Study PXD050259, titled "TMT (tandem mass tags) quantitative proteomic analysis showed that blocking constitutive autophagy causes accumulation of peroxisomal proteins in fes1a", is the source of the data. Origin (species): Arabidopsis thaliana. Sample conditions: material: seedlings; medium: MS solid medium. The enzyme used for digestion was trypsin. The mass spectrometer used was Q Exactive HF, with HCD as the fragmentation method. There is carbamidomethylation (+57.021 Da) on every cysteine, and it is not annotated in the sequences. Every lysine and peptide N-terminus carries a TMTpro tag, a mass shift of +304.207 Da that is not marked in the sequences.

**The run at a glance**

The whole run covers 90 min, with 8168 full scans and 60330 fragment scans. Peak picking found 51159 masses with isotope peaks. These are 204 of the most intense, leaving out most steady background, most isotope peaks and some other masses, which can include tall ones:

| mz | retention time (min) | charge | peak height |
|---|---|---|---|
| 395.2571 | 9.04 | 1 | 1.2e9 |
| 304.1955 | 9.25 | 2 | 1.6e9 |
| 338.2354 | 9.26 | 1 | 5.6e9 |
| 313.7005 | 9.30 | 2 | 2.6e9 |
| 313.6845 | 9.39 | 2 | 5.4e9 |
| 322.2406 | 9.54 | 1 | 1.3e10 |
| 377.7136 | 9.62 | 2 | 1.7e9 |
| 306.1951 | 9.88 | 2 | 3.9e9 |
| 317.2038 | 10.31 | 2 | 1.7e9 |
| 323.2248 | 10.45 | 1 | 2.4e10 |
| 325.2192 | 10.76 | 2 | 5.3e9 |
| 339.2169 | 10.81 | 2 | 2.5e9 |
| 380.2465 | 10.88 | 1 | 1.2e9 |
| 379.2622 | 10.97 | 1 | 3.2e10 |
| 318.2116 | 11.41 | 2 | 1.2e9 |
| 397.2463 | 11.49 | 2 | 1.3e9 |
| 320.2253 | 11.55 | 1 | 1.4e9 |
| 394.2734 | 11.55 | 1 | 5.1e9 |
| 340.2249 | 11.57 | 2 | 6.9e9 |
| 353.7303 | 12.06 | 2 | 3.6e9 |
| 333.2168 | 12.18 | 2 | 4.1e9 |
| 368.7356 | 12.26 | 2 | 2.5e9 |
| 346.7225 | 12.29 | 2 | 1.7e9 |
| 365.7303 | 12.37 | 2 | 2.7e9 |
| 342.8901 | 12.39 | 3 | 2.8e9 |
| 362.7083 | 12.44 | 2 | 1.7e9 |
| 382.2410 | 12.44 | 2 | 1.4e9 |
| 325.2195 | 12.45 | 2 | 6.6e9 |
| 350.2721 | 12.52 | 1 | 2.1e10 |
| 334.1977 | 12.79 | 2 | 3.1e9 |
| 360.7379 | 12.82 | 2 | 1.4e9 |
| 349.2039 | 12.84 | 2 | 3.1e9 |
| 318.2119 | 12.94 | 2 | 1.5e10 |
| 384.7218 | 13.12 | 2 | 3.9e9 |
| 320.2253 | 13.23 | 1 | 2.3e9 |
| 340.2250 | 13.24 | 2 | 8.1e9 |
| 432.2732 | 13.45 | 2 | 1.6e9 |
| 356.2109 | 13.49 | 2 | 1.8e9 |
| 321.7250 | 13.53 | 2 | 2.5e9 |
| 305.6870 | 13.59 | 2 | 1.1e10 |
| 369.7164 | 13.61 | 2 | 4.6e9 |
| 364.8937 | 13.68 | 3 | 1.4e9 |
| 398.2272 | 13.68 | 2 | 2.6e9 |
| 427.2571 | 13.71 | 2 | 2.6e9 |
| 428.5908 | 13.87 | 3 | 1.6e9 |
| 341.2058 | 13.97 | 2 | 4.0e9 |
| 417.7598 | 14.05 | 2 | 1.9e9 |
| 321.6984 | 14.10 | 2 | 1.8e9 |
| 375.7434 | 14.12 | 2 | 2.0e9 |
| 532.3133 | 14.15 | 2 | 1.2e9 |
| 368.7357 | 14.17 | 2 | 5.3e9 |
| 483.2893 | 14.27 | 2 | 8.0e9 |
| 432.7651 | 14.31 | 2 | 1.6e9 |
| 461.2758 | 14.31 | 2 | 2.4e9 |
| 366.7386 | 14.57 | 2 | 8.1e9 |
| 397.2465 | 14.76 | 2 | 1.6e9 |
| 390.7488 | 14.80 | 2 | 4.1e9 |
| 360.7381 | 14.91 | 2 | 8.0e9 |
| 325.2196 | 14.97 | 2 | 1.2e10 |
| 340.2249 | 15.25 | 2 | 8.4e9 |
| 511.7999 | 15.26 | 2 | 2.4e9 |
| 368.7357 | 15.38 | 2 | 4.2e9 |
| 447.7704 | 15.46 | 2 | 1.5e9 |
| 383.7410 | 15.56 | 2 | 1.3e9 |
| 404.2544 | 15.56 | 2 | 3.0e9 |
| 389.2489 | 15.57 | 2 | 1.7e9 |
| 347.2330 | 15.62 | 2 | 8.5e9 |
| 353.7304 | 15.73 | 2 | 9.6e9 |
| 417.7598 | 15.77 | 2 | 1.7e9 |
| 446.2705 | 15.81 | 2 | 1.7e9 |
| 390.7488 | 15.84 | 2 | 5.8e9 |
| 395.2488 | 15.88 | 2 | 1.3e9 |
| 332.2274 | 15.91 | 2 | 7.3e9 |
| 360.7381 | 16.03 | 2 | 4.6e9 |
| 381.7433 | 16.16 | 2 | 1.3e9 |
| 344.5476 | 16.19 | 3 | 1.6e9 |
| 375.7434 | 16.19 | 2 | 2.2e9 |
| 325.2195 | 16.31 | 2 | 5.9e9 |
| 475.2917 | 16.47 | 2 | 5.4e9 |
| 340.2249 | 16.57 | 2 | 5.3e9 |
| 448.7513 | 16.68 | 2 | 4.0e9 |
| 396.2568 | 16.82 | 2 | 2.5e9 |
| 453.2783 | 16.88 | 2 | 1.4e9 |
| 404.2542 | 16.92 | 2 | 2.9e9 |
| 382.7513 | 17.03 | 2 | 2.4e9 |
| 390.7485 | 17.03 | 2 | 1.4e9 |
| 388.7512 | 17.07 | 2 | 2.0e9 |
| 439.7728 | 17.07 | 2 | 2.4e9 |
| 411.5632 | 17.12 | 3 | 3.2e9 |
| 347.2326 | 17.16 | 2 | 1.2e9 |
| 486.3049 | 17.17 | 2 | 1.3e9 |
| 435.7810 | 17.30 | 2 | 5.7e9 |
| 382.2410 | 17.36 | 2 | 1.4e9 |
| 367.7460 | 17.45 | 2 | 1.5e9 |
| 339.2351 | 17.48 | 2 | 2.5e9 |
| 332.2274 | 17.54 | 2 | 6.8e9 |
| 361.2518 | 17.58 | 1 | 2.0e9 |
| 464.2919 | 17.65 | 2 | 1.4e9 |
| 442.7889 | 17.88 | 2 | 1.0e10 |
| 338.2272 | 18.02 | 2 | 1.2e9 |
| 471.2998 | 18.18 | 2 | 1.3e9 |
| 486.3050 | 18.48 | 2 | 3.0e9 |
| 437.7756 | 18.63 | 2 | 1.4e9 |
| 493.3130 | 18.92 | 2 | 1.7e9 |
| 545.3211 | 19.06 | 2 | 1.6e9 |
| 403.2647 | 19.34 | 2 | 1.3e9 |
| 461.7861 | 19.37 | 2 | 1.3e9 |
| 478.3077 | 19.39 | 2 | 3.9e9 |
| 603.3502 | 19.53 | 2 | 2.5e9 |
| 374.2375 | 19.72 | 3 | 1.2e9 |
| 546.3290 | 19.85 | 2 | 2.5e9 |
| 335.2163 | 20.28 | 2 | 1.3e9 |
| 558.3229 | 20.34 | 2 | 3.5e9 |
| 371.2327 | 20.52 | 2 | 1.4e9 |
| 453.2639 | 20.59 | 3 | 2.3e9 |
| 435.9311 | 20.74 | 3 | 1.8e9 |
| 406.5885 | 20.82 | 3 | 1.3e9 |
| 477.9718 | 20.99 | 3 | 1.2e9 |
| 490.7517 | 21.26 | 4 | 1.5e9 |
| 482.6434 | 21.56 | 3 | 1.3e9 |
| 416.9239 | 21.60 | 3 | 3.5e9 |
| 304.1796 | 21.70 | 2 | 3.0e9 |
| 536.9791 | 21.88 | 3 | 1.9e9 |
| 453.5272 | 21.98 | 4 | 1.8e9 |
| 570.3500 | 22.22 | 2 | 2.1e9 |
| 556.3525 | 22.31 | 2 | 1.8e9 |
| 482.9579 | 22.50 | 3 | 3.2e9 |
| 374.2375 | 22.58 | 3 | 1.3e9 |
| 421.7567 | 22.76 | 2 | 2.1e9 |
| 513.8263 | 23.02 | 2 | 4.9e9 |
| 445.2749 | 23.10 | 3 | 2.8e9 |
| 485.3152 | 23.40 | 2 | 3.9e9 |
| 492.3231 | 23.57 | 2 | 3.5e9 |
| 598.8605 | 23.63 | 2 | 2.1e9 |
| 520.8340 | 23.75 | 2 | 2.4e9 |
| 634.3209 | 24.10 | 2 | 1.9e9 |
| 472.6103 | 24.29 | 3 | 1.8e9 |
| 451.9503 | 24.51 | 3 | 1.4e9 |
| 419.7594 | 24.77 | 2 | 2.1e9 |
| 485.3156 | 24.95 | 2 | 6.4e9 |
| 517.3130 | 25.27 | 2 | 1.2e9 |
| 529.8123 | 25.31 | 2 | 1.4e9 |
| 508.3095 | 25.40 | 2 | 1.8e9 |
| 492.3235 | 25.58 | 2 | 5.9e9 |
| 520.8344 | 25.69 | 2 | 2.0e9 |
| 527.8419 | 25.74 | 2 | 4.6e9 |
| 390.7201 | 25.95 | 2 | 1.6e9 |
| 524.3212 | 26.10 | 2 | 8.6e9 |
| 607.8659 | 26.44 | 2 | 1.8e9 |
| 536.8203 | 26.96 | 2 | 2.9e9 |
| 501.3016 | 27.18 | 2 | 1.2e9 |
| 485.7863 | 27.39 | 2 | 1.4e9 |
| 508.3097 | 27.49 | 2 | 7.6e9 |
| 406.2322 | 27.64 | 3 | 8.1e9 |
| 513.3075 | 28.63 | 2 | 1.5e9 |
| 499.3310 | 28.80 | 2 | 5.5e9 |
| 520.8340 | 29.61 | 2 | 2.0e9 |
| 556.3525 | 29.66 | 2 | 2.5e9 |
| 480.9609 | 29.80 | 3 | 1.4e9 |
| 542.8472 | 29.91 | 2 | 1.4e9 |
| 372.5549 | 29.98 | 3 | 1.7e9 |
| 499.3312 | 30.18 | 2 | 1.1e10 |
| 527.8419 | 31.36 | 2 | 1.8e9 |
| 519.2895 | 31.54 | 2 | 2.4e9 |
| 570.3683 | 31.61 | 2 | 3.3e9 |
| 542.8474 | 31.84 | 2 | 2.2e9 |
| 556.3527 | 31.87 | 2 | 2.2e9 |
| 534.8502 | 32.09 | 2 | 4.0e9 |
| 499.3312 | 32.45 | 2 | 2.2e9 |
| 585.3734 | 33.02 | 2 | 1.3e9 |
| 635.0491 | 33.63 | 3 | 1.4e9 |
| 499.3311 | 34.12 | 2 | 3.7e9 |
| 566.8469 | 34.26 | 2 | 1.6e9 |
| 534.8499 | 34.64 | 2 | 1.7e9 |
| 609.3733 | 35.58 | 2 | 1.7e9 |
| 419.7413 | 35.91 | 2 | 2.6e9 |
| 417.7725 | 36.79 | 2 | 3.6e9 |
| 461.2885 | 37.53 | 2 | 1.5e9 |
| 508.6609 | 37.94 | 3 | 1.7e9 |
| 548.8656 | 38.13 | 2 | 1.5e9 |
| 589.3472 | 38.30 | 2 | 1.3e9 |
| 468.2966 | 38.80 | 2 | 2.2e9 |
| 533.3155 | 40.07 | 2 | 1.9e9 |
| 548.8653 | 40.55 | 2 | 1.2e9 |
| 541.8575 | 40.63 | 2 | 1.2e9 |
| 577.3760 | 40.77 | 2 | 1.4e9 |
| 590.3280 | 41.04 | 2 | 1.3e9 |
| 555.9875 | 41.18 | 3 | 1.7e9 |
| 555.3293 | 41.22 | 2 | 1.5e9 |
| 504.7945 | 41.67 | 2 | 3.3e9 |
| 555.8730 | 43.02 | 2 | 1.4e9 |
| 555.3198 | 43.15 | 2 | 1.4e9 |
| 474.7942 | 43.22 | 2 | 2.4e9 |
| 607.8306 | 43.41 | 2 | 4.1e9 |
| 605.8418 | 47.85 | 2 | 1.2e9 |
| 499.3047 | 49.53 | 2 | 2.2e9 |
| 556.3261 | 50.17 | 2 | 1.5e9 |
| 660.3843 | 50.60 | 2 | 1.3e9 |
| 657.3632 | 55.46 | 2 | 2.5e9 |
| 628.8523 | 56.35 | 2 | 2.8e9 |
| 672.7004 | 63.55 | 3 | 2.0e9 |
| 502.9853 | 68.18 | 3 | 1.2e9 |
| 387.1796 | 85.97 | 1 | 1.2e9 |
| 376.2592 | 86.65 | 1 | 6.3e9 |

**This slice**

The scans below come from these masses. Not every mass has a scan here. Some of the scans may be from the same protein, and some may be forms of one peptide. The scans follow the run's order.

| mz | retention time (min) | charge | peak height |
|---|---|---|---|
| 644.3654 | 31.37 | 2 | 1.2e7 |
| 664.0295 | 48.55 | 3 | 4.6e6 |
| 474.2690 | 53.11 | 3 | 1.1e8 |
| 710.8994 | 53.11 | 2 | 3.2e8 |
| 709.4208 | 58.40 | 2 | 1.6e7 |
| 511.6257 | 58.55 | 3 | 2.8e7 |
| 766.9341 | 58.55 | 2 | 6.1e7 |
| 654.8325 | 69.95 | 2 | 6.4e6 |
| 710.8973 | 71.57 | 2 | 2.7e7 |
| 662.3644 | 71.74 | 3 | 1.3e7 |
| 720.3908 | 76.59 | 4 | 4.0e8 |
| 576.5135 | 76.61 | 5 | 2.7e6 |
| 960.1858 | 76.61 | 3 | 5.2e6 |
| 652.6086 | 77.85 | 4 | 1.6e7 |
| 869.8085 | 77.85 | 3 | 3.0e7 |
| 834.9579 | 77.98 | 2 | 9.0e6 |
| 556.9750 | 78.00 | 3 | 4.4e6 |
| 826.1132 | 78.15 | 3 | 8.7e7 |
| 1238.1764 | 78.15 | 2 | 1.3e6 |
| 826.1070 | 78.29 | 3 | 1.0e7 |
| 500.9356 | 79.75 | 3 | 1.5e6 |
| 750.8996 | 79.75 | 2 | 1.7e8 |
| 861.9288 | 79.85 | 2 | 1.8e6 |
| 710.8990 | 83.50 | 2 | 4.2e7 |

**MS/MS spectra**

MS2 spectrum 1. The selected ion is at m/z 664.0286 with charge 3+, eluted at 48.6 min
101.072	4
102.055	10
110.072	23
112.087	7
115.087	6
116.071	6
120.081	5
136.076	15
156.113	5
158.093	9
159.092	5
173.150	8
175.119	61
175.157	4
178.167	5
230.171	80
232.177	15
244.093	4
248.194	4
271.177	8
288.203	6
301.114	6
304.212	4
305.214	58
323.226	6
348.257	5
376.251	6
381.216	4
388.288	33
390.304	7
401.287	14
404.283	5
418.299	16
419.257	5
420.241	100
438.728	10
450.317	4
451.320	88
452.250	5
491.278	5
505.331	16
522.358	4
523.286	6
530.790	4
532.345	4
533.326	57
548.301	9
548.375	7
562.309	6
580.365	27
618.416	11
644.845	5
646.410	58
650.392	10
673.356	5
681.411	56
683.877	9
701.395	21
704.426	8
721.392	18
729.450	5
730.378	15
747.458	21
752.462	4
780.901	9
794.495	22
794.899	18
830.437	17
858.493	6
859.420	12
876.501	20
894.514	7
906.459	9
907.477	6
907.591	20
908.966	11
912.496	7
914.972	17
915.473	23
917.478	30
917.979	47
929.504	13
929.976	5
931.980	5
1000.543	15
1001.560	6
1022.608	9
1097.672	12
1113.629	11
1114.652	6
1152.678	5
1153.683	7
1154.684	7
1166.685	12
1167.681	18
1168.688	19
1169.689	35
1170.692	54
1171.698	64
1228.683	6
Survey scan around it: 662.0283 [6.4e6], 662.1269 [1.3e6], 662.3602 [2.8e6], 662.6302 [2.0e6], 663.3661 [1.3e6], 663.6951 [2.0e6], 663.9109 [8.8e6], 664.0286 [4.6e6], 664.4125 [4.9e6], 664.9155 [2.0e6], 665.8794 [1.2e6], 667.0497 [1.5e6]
Peak annotations:
ion	m/z
E immonium	102.06
R-NH3 immonium	112.09
y1-NH3	158.09
y1	175.12
y2-NH3	271.18
y2	288.20
intact tag	305.21
b4++	381.22
y3	401.29
b1	419.26
b5++	438.73
b7++	530.79
b2	548.30
b9++	644.85
b10++	673.36
y12-H2O++	683.88
y6	701.40
y13++	721.39
b11++	730.38
b12++	794.90
y7	830.44
b5-NH3	859.42
y8	929.50
y9	1000.54
y10	1113.63
Call: NEGRDLAVEGNEIIR isolated at M+1, 99%
Source protein: Ribulose bisphosphate carboxylase large chain (rbcL, O03042)

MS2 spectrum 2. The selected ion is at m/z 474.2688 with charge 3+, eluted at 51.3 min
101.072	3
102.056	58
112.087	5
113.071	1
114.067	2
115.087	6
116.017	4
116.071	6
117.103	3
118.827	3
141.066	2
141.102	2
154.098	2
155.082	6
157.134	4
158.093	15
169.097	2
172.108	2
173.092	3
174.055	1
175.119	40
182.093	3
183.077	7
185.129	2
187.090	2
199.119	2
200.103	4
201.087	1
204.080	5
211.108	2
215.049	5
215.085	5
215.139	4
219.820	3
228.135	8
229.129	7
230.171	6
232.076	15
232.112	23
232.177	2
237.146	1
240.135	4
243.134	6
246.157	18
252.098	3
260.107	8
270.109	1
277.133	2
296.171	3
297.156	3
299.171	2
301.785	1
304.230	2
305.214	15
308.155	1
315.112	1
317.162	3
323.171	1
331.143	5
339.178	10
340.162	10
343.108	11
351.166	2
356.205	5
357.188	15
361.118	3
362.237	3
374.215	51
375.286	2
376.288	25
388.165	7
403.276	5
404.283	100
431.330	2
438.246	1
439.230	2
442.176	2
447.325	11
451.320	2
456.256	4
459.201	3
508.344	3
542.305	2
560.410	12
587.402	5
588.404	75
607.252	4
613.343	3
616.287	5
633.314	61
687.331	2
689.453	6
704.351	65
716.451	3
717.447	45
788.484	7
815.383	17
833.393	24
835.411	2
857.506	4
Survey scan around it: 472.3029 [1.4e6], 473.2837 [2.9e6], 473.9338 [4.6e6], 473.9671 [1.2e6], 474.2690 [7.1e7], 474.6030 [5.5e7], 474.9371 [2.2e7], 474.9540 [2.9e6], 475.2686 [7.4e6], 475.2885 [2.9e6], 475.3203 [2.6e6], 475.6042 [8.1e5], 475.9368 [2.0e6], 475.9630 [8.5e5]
Peak annotations:
ion	m/z
Q immonium	101.07
E immonium	102.06
R-NH3 immonium	112.09
internal AL-CO	157.13
y1-NH3	158.09
internal QA-CO	172.11
internal EA-CO	173.09
y1	175.12
internal EA-H2O	183.08
internal AL	185.13
internal QA	200.10
internal EA	201.09
internal AC-CO	204.08
internal LE-CO	215.14
internal VQ	228.14
y2-NH3	229.13
internal AC	232.08
internal CV-CO	232.11
y4++	237.15
internal LE	243.13
y2	246.16
internal CV	260.11
internal VQA	299.17
intact tag	305.21
y5++	317.16
internal ACV	331.14
internal EAC-H2O	343.11
y3-H2O	356.21
y3-NH3	357.19
internal EAC	361.12
y3	374.22
a1	376.29
internal CVQ	388.17
b1	404.28
a2	447.33
y4-NH3	456.26
internal ACVQ	459.20
a3	560.41
b3	588.40
y5-NH3	616.29
y5	633.31
y6-NH3	687.33
a4	689.45
y6	704.35
b4	717.45
b5	788.48
y7-H2O	815.38
y7	833.39
Call: VALEACVQAR, 99%
Source protein: Ribulose bisphosphate carboxylase large chain (rbcL, O03042)

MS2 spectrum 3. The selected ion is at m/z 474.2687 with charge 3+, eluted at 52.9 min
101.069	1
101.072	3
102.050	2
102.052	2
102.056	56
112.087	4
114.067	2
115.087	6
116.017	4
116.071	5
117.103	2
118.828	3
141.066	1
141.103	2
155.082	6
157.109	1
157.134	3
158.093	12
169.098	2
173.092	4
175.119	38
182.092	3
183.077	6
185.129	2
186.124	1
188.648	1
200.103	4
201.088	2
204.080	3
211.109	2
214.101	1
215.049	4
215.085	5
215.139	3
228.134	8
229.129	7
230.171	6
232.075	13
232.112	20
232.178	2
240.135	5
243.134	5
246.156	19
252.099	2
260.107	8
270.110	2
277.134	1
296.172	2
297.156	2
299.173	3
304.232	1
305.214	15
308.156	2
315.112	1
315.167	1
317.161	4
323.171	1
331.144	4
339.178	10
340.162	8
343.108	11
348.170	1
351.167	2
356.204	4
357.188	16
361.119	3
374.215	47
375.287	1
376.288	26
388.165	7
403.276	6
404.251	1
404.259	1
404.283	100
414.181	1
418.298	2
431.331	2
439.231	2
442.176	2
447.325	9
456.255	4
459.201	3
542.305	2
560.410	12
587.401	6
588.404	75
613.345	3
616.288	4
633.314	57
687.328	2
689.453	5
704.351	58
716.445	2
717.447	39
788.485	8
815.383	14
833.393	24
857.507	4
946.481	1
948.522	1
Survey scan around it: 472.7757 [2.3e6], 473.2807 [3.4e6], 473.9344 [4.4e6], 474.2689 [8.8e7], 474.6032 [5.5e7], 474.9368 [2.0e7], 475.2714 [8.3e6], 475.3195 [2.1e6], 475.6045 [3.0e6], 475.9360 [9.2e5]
Same precursor as scan 2, but 2 min later. The peaks in common include scan 2's b5, y1, y2, y3, y5, y5++, y6 and y7.
Peak annotations:
ion	m/z
Q immonium	101.07
E immonium	102.06
R-NH3 immonium	112.09
y1-H2O	157.11
internal AL-CO	157.13
y1-NH3	158.09
internal EA-CO	173.09
y1	175.12
internal EA-H2O	183.08
internal AL	185.13
internal QA	200.10
internal EA	201.09
internal AC-CO	204.08
internal LE-CO	215.14
internal VQ	228.13
y2-NH3	229.13
internal AC	232.08
internal CV-CO	232.11
internal LE	243.13
y2	246.16
internal CV	260.11
internal VQA	299.17
intact tag	305.21
y5++	317.16
internal ACV	331.14
internal EAC-H2O	343.11
y3-H2O	356.20
y3-NH3	357.19
internal EAC	361.12
y3	374.22
a1	376.29
internal CVQ	388.17
b1	404.28
a2	447.33
y4-NH3	456.26
internal ACVQ	459.20
a3	560.41
b3	588.40
y5-NH3	616.29
y5	633.31
y6-NH3	687.33
a4	689.45
y6	704.35
b4	717.45
b5	788.49
y7-H2O	815.38
y7	833.39
y8	946.48
b6	948.52
Call: VALEACVQAR, 99%
Source protein: Ribulose bisphosphate carboxylase large chain (rbcL, O03042)

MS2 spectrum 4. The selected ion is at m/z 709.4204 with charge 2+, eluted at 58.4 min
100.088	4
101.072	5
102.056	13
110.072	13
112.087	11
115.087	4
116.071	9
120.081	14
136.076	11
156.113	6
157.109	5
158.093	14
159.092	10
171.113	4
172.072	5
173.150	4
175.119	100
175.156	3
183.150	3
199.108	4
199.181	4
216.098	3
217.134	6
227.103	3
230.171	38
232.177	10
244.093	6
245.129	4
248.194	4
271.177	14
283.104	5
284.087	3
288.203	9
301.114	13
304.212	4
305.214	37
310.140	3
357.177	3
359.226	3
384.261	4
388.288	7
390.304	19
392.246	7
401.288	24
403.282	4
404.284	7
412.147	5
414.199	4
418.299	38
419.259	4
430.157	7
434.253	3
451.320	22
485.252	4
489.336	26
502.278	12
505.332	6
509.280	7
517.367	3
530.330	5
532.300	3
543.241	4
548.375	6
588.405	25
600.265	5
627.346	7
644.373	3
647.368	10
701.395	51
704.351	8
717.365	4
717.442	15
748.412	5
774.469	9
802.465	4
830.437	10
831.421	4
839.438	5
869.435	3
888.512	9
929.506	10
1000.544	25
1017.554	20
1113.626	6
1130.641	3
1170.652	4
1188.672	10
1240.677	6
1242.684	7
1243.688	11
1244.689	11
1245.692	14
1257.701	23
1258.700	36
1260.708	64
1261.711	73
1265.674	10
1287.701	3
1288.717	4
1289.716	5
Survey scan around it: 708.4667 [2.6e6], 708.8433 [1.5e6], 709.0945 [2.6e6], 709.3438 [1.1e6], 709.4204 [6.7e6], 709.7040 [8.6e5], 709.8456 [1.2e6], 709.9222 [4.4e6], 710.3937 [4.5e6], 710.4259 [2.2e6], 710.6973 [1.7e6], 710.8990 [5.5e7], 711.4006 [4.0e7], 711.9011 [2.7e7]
Peak annotations:
ion	m/z
E immonium	102.06
R-NH3 immonium	112.09
y1-H2O	157.11
y1-NH3	158.09
y1	175.12
y2-NH3	271.18
internal EGN-H2O	283.10
y2	288.20
internal EGN	301.11
intact tag	305.21
internal NEI	357.18
y3-NH3	384.26
a1	390.30
y3	401.29
internal GNEI	414.20
b1	418.30
internal EGNE	430.16
b2	489.34
y4	530.33
b3	588.41
y5-NH3	627.35
y5	644.37
y6	701.40
b4	717.44
b5	774.47
y7	830.44
b6	888.51
y8	929.51
y9	1000.54
b7	1017.55
b8	1130.64
Call: LAVEGNEIIR, 99%
Source protein: Ribulose bisphosphate carboxylase large chain (rbcL, O03042)

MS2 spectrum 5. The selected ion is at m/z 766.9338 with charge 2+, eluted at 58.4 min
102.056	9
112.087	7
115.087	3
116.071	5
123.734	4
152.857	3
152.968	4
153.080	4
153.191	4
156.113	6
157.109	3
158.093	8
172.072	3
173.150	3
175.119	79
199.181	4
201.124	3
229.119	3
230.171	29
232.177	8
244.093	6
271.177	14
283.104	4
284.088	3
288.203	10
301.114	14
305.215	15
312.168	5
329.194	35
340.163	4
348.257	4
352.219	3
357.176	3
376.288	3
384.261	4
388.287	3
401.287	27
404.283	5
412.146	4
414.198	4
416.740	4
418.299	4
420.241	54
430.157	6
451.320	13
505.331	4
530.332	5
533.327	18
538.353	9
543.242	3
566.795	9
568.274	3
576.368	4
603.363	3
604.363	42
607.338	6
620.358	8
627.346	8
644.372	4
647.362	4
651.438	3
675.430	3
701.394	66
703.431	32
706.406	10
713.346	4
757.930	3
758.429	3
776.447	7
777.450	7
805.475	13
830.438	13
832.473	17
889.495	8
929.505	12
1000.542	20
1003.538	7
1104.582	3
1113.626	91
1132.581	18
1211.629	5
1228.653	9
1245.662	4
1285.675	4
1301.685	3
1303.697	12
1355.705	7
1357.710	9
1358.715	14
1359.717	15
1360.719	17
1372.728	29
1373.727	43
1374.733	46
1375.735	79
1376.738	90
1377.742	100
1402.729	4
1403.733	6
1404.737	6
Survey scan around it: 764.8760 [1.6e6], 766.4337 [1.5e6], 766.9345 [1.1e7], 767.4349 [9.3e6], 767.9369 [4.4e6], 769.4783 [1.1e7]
Compared with scan 4, this peptide measures about 115.03 Da heavier. Recurring here: scan 4's y2, y3, y4, y5, y6, y7, y8 and y9. Moved by the same mass: that scan's b1 to 533.33 (b2 here), b2 to 604.36 (b3 here), b3 to 703.43 (b4 here), b4 to 832.47 (b5 here), b5 to 889.50 (b6 here).
Peak annotations:
ion	m/z
E immonium	102.06
R-NH3 immonium	112.09
y1-H2O	157.11
y1-NH3	158.09
internal GN	172.07
y1	175.12
internal VE-CO	201.12
internal VE	229.12
internal NE	244.09
y2-NH3	271.18
internal EGN-H2O	283.10
y2	288.20
internal EGN	301.11
intact tag	305.22
internal NEI	357.18
y3-NH3	384.26
y3	401.29
internal GNEI	414.20
b1	420.24
internal EGNE	430.16
a2	505.33
y4	530.33
b2	533.33
a3	576.37
b3	604.36
y5-NH3	627.35
y5	644.37
y6	701.39
b4	703.43
precursor-H2O++	757.93
precursor-H2O++ isotope	758.43
y7	830.44
b5	832.47
b6	889.50
y8	929.51
y9	1000.54
b7	1003.54
a8	1104.58
y10	1113.63
b8	1132.58
b9	1245.66
Call: DLAVEGNEIIR, 99%
Source protein: Ribulose bisphosphate carboxylase large chain (rbcL, O03042)

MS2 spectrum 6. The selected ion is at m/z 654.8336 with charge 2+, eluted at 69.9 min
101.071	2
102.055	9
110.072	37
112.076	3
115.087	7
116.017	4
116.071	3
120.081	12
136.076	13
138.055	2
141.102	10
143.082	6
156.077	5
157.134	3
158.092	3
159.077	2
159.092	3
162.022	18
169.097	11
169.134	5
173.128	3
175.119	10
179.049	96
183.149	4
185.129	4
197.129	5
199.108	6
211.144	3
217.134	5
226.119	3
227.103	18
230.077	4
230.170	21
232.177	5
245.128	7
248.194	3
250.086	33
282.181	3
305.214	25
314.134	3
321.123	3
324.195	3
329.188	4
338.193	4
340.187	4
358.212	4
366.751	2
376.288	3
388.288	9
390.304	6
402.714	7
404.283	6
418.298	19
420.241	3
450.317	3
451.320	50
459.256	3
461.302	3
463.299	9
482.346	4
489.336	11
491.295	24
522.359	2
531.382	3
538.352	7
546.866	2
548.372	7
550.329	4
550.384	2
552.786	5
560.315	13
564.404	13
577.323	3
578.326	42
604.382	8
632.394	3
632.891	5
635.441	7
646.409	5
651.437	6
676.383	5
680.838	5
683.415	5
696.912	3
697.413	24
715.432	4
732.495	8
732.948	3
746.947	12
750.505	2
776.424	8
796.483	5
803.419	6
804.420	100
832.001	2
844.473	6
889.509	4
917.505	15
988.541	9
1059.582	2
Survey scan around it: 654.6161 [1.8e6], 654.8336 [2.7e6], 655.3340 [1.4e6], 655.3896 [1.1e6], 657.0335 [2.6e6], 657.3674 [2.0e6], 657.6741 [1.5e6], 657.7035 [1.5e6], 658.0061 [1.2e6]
Peak annotations:
ion	m/z
E immonium	102.06
W immonium	159.09
y1	179.05
y2	250.09
intact tag	305.21
internal SPE	314.13
y3	321.12
internal PEL	340.19
a1	463.30
b1	491.30
a2	550.33
b2-H2O	560.32
b2	578.33
a4	776.42
b4	804.42
a5	889.51
b5	917.51
b6	988.54
b7	1059.58
Call: WSPELAAAC, 99%
Source protein: Ribulose bisphosphate carboxylase large chain (rbcL, O03042)

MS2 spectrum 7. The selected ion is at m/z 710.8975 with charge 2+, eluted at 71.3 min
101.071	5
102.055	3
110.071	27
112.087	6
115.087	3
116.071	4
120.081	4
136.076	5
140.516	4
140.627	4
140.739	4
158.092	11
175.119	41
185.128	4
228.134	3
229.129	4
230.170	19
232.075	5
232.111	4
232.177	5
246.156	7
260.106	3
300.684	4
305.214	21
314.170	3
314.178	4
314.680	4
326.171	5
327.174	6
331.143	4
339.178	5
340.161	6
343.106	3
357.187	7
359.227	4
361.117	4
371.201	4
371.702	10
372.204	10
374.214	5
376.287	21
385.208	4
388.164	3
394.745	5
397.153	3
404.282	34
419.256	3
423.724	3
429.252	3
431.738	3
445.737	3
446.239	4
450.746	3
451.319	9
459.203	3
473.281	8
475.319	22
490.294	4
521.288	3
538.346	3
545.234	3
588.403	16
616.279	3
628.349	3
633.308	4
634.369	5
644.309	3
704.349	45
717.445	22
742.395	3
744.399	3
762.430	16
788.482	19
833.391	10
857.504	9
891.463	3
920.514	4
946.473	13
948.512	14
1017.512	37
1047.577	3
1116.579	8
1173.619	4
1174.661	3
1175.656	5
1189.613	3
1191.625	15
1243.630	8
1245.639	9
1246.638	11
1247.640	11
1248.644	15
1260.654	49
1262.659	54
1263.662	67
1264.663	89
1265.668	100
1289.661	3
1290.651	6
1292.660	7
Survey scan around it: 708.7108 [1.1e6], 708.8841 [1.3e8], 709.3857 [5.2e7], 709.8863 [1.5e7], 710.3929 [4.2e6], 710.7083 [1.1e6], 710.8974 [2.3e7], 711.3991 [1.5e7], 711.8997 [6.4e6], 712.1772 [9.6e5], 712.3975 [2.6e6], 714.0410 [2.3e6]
Same neutral mass as scan 3, in a different charge state, but 18 min later. The peaks in common include that scan's b6, y1, y2, y3, y5, y6, y7 and y8.
Peak annotations:
ion	m/z
Q immonium	101.07
E immonium	102.06
R-NH3 immonium	112.09
y1-NH3	158.09
y1	175.12
y2-NH3	229.13
y2	246.16
intact tag	305.21
internal ALE	314.17
internal ACV	331.14
internal EAC-H2O	343.11
y3-NH3	357.19
internal EAC	361.12
y3	374.21
a1	376.29
internal ALEA	385.21
internal CVQ	388.16
b1	404.28
internal ACVQ	459.20
y4	473.28
b2	475.32
b3	588.40
y5	633.31
y6	704.35
b4	717.45
b5	788.48
y7	833.39
a6	920.51
y8	946.47
b6	948.51
y9	1017.51
b7	1047.58
Call: VALEACVQAR, 99%
Source protein: Ribulose bisphosphate carboxylase large chain (rbcL, O03042)

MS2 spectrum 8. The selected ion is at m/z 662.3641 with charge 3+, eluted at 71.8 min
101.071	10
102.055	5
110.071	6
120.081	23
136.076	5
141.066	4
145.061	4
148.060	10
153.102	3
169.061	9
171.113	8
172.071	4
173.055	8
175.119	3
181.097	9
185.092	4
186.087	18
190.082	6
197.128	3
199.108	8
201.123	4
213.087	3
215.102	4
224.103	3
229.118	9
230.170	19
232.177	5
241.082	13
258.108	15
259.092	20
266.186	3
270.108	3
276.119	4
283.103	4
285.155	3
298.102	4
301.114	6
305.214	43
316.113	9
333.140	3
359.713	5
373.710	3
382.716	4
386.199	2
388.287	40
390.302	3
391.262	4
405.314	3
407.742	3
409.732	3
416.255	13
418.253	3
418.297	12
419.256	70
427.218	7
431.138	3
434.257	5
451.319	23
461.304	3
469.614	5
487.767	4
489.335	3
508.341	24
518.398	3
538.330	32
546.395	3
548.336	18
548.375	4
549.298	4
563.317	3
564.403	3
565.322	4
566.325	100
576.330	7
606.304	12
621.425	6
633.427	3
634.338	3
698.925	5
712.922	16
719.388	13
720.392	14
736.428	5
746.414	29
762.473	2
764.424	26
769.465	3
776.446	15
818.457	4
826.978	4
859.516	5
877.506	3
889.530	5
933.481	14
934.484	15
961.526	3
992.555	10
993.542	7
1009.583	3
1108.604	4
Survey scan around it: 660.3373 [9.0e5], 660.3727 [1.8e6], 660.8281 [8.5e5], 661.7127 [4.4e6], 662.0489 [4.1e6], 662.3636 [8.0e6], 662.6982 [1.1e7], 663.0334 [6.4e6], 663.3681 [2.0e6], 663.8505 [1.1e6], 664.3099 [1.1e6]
Peak annotations:
ion	m/z
Q immonium	101.07
E immonium	102.06
F immonium	120.08
internal DG-CO	145.06
y1	148.06
internal PT-CO	171.11
internal DG	173.06
internal PT-H2O	181.10
internal GQ	186.09
internal PT	199.11
internal ID-CO	201.12
internal ID	229.12
y2-H2O	258.11
y2-NH3	259.09
y2	276.12
internal DGQ	301.11
intact tag	305.21
y3-NH3	316.11
y3	333.14
a1	391.26
b1	419.26
internal PTID	427.22
y4-NH3	431.14
internal KL-CO	518.40
a2	538.33
internal KL	546.40
internal DK	548.34
b2-NH3	549.30
b2	566.33
b7++	712.92
a4	736.43
b4-H2O	746.41
b4	764.42
b8++	769.47
internal DKLD	776.45
b9-NH3++	818.46
b9++	826.98
internal PTIDK	859.52
b5	877.51
Call: NFPTIDKLDGQE, 99%
Source protein: Ribulose bisphosphate carboxylase large chain (rbcL, O03042)

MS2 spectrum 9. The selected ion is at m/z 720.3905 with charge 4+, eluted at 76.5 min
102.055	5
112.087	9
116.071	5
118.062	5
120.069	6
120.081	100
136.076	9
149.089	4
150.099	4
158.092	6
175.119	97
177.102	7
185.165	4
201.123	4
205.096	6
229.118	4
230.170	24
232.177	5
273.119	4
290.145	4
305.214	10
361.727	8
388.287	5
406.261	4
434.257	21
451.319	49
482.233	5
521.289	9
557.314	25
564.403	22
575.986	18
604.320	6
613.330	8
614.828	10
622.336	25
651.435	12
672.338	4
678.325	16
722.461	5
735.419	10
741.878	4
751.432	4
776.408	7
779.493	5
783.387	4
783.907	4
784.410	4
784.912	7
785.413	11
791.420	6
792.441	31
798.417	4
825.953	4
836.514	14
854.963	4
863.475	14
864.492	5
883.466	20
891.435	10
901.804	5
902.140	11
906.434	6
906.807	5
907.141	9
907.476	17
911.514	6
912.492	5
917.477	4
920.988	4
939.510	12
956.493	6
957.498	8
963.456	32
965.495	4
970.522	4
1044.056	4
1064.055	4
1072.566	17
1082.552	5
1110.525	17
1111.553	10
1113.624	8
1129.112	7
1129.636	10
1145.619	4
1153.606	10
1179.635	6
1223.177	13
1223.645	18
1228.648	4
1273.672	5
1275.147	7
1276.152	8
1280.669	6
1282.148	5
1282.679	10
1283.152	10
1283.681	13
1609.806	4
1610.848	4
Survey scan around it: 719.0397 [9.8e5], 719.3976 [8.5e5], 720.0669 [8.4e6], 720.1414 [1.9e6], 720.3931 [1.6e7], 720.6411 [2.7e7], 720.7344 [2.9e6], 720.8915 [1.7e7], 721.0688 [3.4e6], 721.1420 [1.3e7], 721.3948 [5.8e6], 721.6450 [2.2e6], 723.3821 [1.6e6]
Peak annotations:
ion	m/z
E immonium	102.06
R-NH3 immonium	112.09
F immonium	120.08
Y immonium	136.08
y1-NH3	158.09
y1	175.12
internal GF-CO	177.10
internal DL-CO	201.12
internal GF	205.10
internal DL	229.12
y2-NH3	273.12
y2	290.15
intact tag	305.21
y3++	361.73
a1	406.26
b1	434.26
b2	521.29
y6++	557.31
y11+++	575.99
b3-H2O	604.32
y7++	614.83
b3	622.34
y8++	672.34
b4	735.42
y9-NH3++	741.88
b5	792.44
y10-NH3++	798.42
b12++	825.95
y11-NH3++	854.96
y11++	863.48
b13++	883.47
b18+++	902.14
a6	911.51
y12++	920.99
b6	939.51
b14-NH3++	956.49
y13++	970.52
y14++	1044.06
y15-NH3++	1064.06
y15++	1072.57
y6	1113.62
y16++	1129.11
b8	1153.61
y17++	1179.64
y7	1228.65
Call: ESTLGFVDLLRDDYVEKDR, 99%
Source protein: Ribulose bisphosphate carboxylase large chain (rbcL, O03042)

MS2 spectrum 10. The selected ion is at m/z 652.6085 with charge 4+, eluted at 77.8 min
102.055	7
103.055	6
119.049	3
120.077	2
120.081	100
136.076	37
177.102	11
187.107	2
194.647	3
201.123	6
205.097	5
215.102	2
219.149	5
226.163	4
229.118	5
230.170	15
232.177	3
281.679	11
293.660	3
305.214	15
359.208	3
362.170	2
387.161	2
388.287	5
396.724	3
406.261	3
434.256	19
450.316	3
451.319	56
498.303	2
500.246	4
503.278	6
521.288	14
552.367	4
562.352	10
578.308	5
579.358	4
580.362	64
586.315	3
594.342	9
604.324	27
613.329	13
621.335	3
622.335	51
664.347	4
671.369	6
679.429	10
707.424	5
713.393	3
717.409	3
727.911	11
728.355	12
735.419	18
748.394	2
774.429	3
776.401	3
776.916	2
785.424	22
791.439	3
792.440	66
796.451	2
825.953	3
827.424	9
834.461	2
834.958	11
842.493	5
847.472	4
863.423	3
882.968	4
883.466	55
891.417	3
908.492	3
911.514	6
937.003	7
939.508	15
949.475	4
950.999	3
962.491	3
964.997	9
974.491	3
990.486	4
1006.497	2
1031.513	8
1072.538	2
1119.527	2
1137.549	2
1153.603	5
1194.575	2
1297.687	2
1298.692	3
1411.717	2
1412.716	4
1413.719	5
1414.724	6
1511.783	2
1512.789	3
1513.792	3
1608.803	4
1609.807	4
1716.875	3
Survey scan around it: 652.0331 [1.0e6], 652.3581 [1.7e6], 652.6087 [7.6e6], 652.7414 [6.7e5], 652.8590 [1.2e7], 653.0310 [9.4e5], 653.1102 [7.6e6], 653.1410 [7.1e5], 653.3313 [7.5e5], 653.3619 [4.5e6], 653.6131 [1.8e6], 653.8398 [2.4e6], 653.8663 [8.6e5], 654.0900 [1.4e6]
Compared with scan 9, the neutral mass is about 271.13 Da lighter. The peaks in common include scan 9's b2, b3, b4, b5, b6, b8, b12++ and b13++. Shifted by that mass, divided by the ion's charge: scan 9's y3++ to 226.16 (y1++ here), y6 to 842.49 (y4 here), y11++ to 727.91 (y9++ here), y12++ to 785.42 (y10++ here), y13++ to 834.96 (y11++ here).
Peak annotations:
ion	m/z
E immonium	102.06
F immonium	120.08
Y immonium	136.08
internal GF-CO	177.10
internal VD-CO	187.11
internal DL-CO	201.12
internal GF	205.10
internal VD	215.10
y1++	226.16
internal DL	229.12
y2-H2O++	281.68
intact tag	305.21
internal FVD	362.17
internal RDD	387.16
a1	406.26
b1	434.26
y1	451.32
internal DLLR	498.30
internal LRDD	500.25
b2-H2O	503.28
b2	521.29
y2-H2O	562.35
y2	580.36
a3	594.34
b3-H2O	604.32
b3	622.34
y8++	671.37
y3	679.43
a4	707.42
b4-H2O	717.41
y9++	727.91
b4	735.42
b5-H2O	774.43
y10-NH3++	776.92
y10++	785.42
b5	792.44
b12++	825.95
y11++	834.96
y4	842.49
b13++	883.47
y12++	908.49
a6	911.51
y13++	937.00
b6	939.51
b14++	965.00
y6	1072.54
b8	1153.60
Call: ESTLGFVDLLRDDYVEK, 99%
Source protein: Ribulose bisphosphate carboxylase large chain (rbcL, O03042)

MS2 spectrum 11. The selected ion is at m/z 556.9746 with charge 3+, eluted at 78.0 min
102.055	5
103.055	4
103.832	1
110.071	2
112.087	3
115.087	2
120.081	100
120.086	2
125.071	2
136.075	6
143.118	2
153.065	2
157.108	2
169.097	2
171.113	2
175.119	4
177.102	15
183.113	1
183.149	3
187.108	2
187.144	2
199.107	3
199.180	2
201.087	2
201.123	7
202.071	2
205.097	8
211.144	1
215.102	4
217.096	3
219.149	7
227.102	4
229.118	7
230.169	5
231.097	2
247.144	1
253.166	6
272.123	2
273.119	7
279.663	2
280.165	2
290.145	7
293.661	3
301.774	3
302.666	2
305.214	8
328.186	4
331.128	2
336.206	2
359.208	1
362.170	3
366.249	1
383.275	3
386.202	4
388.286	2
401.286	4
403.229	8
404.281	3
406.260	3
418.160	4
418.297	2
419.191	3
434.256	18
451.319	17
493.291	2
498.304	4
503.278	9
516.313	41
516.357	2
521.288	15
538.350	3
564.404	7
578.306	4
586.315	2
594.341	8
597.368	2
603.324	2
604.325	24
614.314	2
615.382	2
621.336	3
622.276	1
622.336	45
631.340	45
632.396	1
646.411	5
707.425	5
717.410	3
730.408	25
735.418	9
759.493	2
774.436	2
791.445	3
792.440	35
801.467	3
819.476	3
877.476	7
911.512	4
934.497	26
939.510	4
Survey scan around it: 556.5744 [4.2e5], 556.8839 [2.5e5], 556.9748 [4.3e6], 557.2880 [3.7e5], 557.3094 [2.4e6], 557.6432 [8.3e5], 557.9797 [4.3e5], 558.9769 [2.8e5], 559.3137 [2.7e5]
Against scan 10, this peptide measures about 938.50 Da lighter. Recurring here: scan 10's b1, b2, b3, b4, b5 and b6.
Peak annotations:
ion	m/z
E immonium	102.06
R-NH3 immonium	112.09
F immonium	120.08
internal LG-CO	143.12
internal LG	171.11
internal GF-CO	177.10
internal VD-CO	187.11
internal DL-CO	201.12
internal GF	205.10
internal VD	215.10
internal FV-CO	219.15
internal DL	229.12
internal FV	247.14
y2-NH3	273.12
y2	290.15
intact tag	305.21
internal VDL	328.19
internal FVD	362.17
internal LLR	383.28
y3-NH3	386.20
y3	403.23
a1	406.26
internal GFVD	419.19
b1	434.26
a2	493.29
y4-H2O	498.30
b2-H2O	503.28
y4	516.31
b2	521.29
a3	594.34
b3-H2O	604.33
y5-NH3	614.31
b3	622.34
y5	631.34
a4	707.43
b4-H2O	717.41
y6	730.41
b4	735.42
b5-H2O	774.44
b5	792.44
y7	877.48
a6	911.51
y8	934.50
b6	939.51
Call: ESTLGFVDLLRD, 99%
Source protein: Ribulose bisphosphate carboxylase large chain (rbcL, O03042)

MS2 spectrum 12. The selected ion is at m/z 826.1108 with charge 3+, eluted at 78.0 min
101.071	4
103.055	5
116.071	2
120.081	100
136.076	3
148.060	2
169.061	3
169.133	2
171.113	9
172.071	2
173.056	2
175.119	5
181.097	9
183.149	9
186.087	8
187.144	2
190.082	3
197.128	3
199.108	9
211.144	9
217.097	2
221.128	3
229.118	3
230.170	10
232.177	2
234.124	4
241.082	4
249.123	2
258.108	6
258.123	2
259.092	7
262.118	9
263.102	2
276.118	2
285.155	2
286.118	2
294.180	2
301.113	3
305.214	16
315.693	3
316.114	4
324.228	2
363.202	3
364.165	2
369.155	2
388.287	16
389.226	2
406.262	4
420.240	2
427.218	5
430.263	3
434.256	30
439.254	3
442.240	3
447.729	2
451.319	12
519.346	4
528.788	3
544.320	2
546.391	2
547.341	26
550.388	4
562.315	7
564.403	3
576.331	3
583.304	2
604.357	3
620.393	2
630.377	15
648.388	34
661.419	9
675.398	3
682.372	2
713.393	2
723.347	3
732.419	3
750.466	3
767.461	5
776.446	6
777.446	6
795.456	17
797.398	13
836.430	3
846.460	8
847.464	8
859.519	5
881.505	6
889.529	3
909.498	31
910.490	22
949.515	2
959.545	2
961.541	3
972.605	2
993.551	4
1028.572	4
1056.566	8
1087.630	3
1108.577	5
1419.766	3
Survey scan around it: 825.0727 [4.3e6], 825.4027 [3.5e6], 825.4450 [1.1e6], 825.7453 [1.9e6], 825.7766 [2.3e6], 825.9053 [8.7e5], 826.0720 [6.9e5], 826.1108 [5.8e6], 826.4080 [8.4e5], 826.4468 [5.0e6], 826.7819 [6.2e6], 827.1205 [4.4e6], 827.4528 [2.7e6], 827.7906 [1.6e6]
Peak annotations:
ion	m/z
Q immonium	101.07
F immonium	120.08
y1	148.06
internal PT-CO	171.11
internal DG	173.06
internal PT-H2O	181.10
internal GQ	186.09
internal PT	199.11
internal TF-CO	221.13
internal ID	229.12
internal FN-CO	234.12
internal TF	249.12
y2-H2O	258.11
y2-NH3	259.09
internal FN	262.12
y2	276.12
internal DGQ	301.11
intact tag	305.21
y3-NH3	316.11
a1	406.26
internal PTID	427.22
b1	434.26
a2	519.35
internal KL	546.39
b2	547.34
a3	620.39
b3-H2O	630.38
b3	648.39
internal IDK	661.42
a4	767.46
internal DKLD	776.45
b4-H2O	777.45
b4	795.46
internal PTIDK	859.52
a5	881.51
b5	909.50
internal PTIDKL	972.61
y6	993.55
a6	1028.57
b6	1056.57
y7	1108.58
y10	1419.77
Call: EITFNFPTIDKLDGQE isolated at M+1, 99%
Source protein: Ribulose bisphosphate carboxylase large chain (rbcL, O03042)

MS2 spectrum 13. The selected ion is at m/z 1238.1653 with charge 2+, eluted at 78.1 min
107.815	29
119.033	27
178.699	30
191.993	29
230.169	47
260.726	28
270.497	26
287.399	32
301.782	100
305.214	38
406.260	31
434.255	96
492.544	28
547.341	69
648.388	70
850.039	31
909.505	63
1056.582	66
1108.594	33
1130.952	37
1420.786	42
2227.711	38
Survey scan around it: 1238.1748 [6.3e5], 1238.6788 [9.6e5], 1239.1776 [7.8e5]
Peak annotations:
ion	m/z
intact tag	305.21
a1	406.26
b1	434.26
b2	547.34
b3	648.39
b5	909.51
b6	1056.58
y7	1108.59
Call: EITFNFPTIDKLDGQE, 90%
Source protein: Ribulose bisphosphate carboxylase large chain (rbcL, O03042)

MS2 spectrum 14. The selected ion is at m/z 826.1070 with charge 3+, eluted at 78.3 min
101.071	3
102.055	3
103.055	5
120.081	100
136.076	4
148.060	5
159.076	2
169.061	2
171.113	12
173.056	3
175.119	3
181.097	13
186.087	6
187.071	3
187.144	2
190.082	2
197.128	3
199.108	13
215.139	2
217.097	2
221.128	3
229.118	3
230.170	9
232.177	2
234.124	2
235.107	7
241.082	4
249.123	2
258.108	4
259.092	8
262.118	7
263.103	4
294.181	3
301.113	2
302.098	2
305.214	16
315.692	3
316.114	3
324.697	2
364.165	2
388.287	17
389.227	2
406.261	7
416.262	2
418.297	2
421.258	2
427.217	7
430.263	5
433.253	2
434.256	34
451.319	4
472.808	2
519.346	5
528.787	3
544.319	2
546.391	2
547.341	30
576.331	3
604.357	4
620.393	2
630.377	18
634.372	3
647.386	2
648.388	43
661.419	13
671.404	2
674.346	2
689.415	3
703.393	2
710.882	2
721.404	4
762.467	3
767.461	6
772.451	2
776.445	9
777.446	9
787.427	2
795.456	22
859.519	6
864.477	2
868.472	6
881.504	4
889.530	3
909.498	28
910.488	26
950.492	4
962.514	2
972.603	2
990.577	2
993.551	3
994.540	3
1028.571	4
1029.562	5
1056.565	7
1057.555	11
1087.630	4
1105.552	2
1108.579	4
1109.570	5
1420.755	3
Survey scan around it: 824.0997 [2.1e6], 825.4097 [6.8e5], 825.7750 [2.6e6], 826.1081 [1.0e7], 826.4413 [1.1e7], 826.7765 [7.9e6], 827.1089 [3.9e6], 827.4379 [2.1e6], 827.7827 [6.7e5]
Peak annotations:
ion	m/z
E immonium	102.06
F immonium	120.08
y1	148.06
internal GQ[Deamidated]-CO	159.08
internal PT-CO	171.11
internal DG	173.06
internal PT-H2O	181.10
internal GQ[Deamidated]	187.07
internal IT-CO	187.14
internal IT-H2O	197.13
internal PT	199.11
internal IT	215.14
internal TF-CO	221.13
internal ID	229.12
internal FN-CO	234.12
internal TF	249.12
y2-H2O	259.09
internal FN	262.12
internal DGQ[Deamidated]	302.10
intact tag	305.21
y3-H2O	316.11
a1	406.26
internal PTID	427.22
b1	434.26
a2	519.35
internal KL	546.39
b2	547.34
a3	620.39
b3-H2O	630.38
b3	648.39
internal IDK	661.42
y10++	710.88
internal TIDK	762.47
a4	767.46
internal DKLD	776.45
b4-H2O	777.45
b4	795.46
internal PTIDK	859.52
a5	881.50
b5	909.50
internal PTIDKL	972.60
y6	994.54
a6	1028.57
b6	1056.57
y7	1109.57
y10	1420.76
Call: EITFNFPTIDKLDGQ[Deamidated]E, 50%; else another sequence or form, 50%
Source protein: Ribulose bisphosphate carboxylase large chain (rbcL, O03042), if the peptide is right

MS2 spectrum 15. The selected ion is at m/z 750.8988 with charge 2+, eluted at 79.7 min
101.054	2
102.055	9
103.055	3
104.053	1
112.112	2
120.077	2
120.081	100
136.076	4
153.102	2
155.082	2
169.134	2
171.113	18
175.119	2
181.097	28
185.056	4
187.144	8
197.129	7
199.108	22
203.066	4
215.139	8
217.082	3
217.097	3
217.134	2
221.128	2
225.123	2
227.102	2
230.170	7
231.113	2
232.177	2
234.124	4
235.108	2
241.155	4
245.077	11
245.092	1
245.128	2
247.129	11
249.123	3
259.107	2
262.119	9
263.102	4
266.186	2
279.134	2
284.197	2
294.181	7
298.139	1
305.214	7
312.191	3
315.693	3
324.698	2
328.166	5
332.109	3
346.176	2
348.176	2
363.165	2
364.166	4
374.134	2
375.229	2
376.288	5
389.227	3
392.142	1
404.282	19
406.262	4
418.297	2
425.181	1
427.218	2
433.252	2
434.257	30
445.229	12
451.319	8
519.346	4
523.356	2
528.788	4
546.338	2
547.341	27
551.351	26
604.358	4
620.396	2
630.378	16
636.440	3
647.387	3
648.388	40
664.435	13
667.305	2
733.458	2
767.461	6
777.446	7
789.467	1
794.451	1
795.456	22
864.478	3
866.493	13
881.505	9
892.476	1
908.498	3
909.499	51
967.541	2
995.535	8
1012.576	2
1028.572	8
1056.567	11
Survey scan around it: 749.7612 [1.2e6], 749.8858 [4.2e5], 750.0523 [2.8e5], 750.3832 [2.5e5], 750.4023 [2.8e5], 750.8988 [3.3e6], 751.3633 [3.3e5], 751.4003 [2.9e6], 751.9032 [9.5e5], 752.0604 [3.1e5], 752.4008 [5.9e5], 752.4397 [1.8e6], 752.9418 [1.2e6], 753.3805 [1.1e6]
Relative to scan 13, this peptide measures about 974.53 Da lighter. Recurring here: that scan's b1, b2, b3, b5 and b6.
Peak annotations:
ion	m/z
E immonium	102.06
F immonium	120.08
internal PT-CO	171.11
internal PT-H2O	181.10
internal IT-CO	187.14
internal IT-H2O	197.13
internal PT	199.11
internal IT	215.14
internal FP-CO	217.13
internal TF-CO	221.13
internal TF-H2O	231.11
internal FN-CO	234.12
internal FP	245.13
y2	247.13
internal TF	249.12
internal FN	262.12
internal PTI-H2O	294.18
intact tag	305.21
internal PTI	312.19
internal FPT-H2O	328.17
internal FPT	346.18
y3	348.18
internal TFN	363.17
a1	406.26
y4-H2O	427.22
b1	434.26
y4	445.23
a2	519.35
b2	547.34
a3	620.40
b3-H2O	630.38
b3	648.39
a4	767.46
b4-H2O	777.45
b4	795.46
a5	881.51
b5-NH3	892.48
b5	909.50
a6	1028.57
b6	1056.57
Call: EITFNFPTID, 99%
Source protein: Ribulose bisphosphate carboxylase large chain (rbcL, O03042)

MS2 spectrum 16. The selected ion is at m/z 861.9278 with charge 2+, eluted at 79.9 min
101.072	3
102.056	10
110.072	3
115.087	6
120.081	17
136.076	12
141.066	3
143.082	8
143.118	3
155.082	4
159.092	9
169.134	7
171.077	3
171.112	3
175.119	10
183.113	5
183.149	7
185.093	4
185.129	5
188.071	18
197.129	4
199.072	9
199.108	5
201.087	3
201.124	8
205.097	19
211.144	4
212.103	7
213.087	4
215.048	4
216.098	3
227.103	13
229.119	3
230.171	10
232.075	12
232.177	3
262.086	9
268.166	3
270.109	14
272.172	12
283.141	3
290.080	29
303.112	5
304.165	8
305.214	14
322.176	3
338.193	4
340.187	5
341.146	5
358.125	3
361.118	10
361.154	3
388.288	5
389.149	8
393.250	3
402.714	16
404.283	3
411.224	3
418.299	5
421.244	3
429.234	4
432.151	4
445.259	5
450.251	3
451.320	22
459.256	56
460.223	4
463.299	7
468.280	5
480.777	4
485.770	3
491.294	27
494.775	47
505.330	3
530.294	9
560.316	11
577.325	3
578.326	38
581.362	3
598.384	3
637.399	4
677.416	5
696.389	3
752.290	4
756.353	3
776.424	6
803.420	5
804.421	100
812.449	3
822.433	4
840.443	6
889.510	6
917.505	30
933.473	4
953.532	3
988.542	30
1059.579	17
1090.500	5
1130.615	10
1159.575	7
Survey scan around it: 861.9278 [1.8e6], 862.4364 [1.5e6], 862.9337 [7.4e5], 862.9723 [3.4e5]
Against scan 6, the neutral mass is about 414.19 Da heavier. Shared peaks include scan 6's b1, b2, b4, b5, b6 and b7.
Peak annotations:
ion	m/z
E immonium	102.06
W immonium	159.09
y1	205.10
internal AAC	303.11
y2	304.17
intact tag	305.21
internal PEL-H2O	322.18
internal PEL	340.19
internal ACE	361.12
internal CEV	389.15
internal PELA	411.22
a1	463.30
b1	491.29
b2-H2O	560.32
b2	578.33
a4	776.42
b4	804.42
a5	889.51
b5	917.51
b6	988.54
b7	1059.58
b8	1130.62
Call: WSPELAAACEVW, 99%
Source protein: Ribulose bisphosphate carboxylase large chain (rbcL, O03042)

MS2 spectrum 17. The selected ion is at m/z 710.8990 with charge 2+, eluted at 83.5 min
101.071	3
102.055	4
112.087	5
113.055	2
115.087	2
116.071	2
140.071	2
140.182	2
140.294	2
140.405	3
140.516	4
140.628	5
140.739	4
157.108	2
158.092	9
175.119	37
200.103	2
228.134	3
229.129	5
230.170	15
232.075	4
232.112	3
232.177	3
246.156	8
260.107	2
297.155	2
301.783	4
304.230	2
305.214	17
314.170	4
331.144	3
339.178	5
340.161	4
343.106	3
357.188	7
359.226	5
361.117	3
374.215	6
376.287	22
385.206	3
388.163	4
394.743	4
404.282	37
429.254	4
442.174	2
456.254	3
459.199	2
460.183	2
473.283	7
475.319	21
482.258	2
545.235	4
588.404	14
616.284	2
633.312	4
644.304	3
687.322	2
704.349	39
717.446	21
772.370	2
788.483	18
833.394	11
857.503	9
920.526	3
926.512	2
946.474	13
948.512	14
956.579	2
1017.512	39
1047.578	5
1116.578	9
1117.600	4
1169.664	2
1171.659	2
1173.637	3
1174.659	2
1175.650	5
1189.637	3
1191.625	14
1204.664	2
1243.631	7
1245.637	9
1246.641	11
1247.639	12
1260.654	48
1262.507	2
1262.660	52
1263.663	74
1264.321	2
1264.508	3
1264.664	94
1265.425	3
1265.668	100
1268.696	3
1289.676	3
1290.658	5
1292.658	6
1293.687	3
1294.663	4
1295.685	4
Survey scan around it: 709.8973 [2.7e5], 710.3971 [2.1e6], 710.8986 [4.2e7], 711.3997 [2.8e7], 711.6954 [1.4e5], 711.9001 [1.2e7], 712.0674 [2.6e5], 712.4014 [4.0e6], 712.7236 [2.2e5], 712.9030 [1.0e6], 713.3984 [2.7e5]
Same neutral mass as scan 3, at another charge, but 31 min later. The peaks in common include that scan's b6, y1, y2, y3, y5, y6, y7 and y8.
Peak annotations:
ion	m/z
Q immonium	101.07
E immonium	102.06
R-NH3 immonium	112.09
y1-H2O	157.11
y1-NH3	158.09
y1	175.12
y2-NH3	229.13
y2	246.16
intact tag	305.21
internal ALE	314.17
internal ACV	331.14
internal EAC-H2O	343.11
y3-NH3	357.19
internal EAC	361.12
y3	374.22
a1	376.29
internal ALEA	385.21
internal CVQ	388.16
b1	404.28
y4-NH3	456.25
internal ACVQ	459.20
internal EACV	460.18
y4	473.28
b2	475.32
b3	588.40
y5-NH3	616.28
y5	633.31
y6-NH3	687.32
y6	704.35
b4	717.45
b5	788.48
y7	833.39
y8	946.47
b6	948.51
y9	1017.51
b7	1047.58
b8	1175.65
Call: VALEACVQAR, 99%
Source protein: Ribulose bisphosphate carboxylase large chain (rbcL, O03042)

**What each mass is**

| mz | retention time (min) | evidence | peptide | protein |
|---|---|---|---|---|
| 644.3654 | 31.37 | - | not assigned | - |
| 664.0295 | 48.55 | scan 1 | NEGRDLAVEGNEIIR isolated at M+1 | rbcL |
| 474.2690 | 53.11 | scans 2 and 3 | VALEACVQAR | rbcL |
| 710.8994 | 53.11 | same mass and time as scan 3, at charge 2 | VALEACVQAR | rbcL |
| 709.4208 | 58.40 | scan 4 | LAVEGNEIIR | rbcL |
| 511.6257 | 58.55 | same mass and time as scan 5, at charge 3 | DLAVEGNEIIR | rbcL |
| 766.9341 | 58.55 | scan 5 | DLAVEGNEIIR | rbcL |
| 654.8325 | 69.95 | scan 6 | WSPELAAAC | rbcL |
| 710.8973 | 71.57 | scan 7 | VALEACVQAR | rbcL |
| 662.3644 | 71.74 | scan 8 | NFPTIDKLDGQE | rbcL |
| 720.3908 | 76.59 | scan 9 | ESTLGFVDLLRDDYVEKDR | rbcL |
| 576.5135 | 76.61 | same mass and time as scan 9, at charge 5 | ESTLGFVDLLRDDYVEKDR | rbcL |
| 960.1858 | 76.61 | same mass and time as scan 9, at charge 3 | ESTLGFVDLLRDDYVEKDR | rbcL |
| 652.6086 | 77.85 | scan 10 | ESTLGFVDLLRDDYVEK | rbcL |
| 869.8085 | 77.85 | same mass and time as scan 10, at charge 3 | ESTLGFVDLLRDDYVEK | rbcL |
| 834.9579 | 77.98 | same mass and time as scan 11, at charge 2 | ESTLGFVDLLRD | rbcL |
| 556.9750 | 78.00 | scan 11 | ESTLGFVDLLRD | rbcL |
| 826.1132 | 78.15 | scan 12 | EITFNFPTIDKLDGQE isolated at M+1 | rbcL |
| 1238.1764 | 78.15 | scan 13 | EITFNFPTIDKLDGQE | rbcL |
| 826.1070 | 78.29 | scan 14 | EITFNFPTIDKLDGQ[Deamidated]E (only a guess) | rbcL, if the peptide is right |
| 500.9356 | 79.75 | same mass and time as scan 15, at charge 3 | EITFNFPTID | rbcL |
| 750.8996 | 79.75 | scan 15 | EITFNFPTID | rbcL |
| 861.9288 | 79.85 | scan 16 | WSPELAAACEVW | rbcL |
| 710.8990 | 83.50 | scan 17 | VALEACVQAR | rbcL |

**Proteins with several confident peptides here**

- Scans 1, 2, 3, 4, 5, 6, 7, 8, 9, 10, 11, 12, 13, 15, 16 and 17: 12 peptides of Ribulose bisphosphate carboxylase large chain (rbcL, O03042). These scans cover residues 340-358, 422-446, 451-462 and 464-479 of its 479 residues. Scan 14 may belong here too.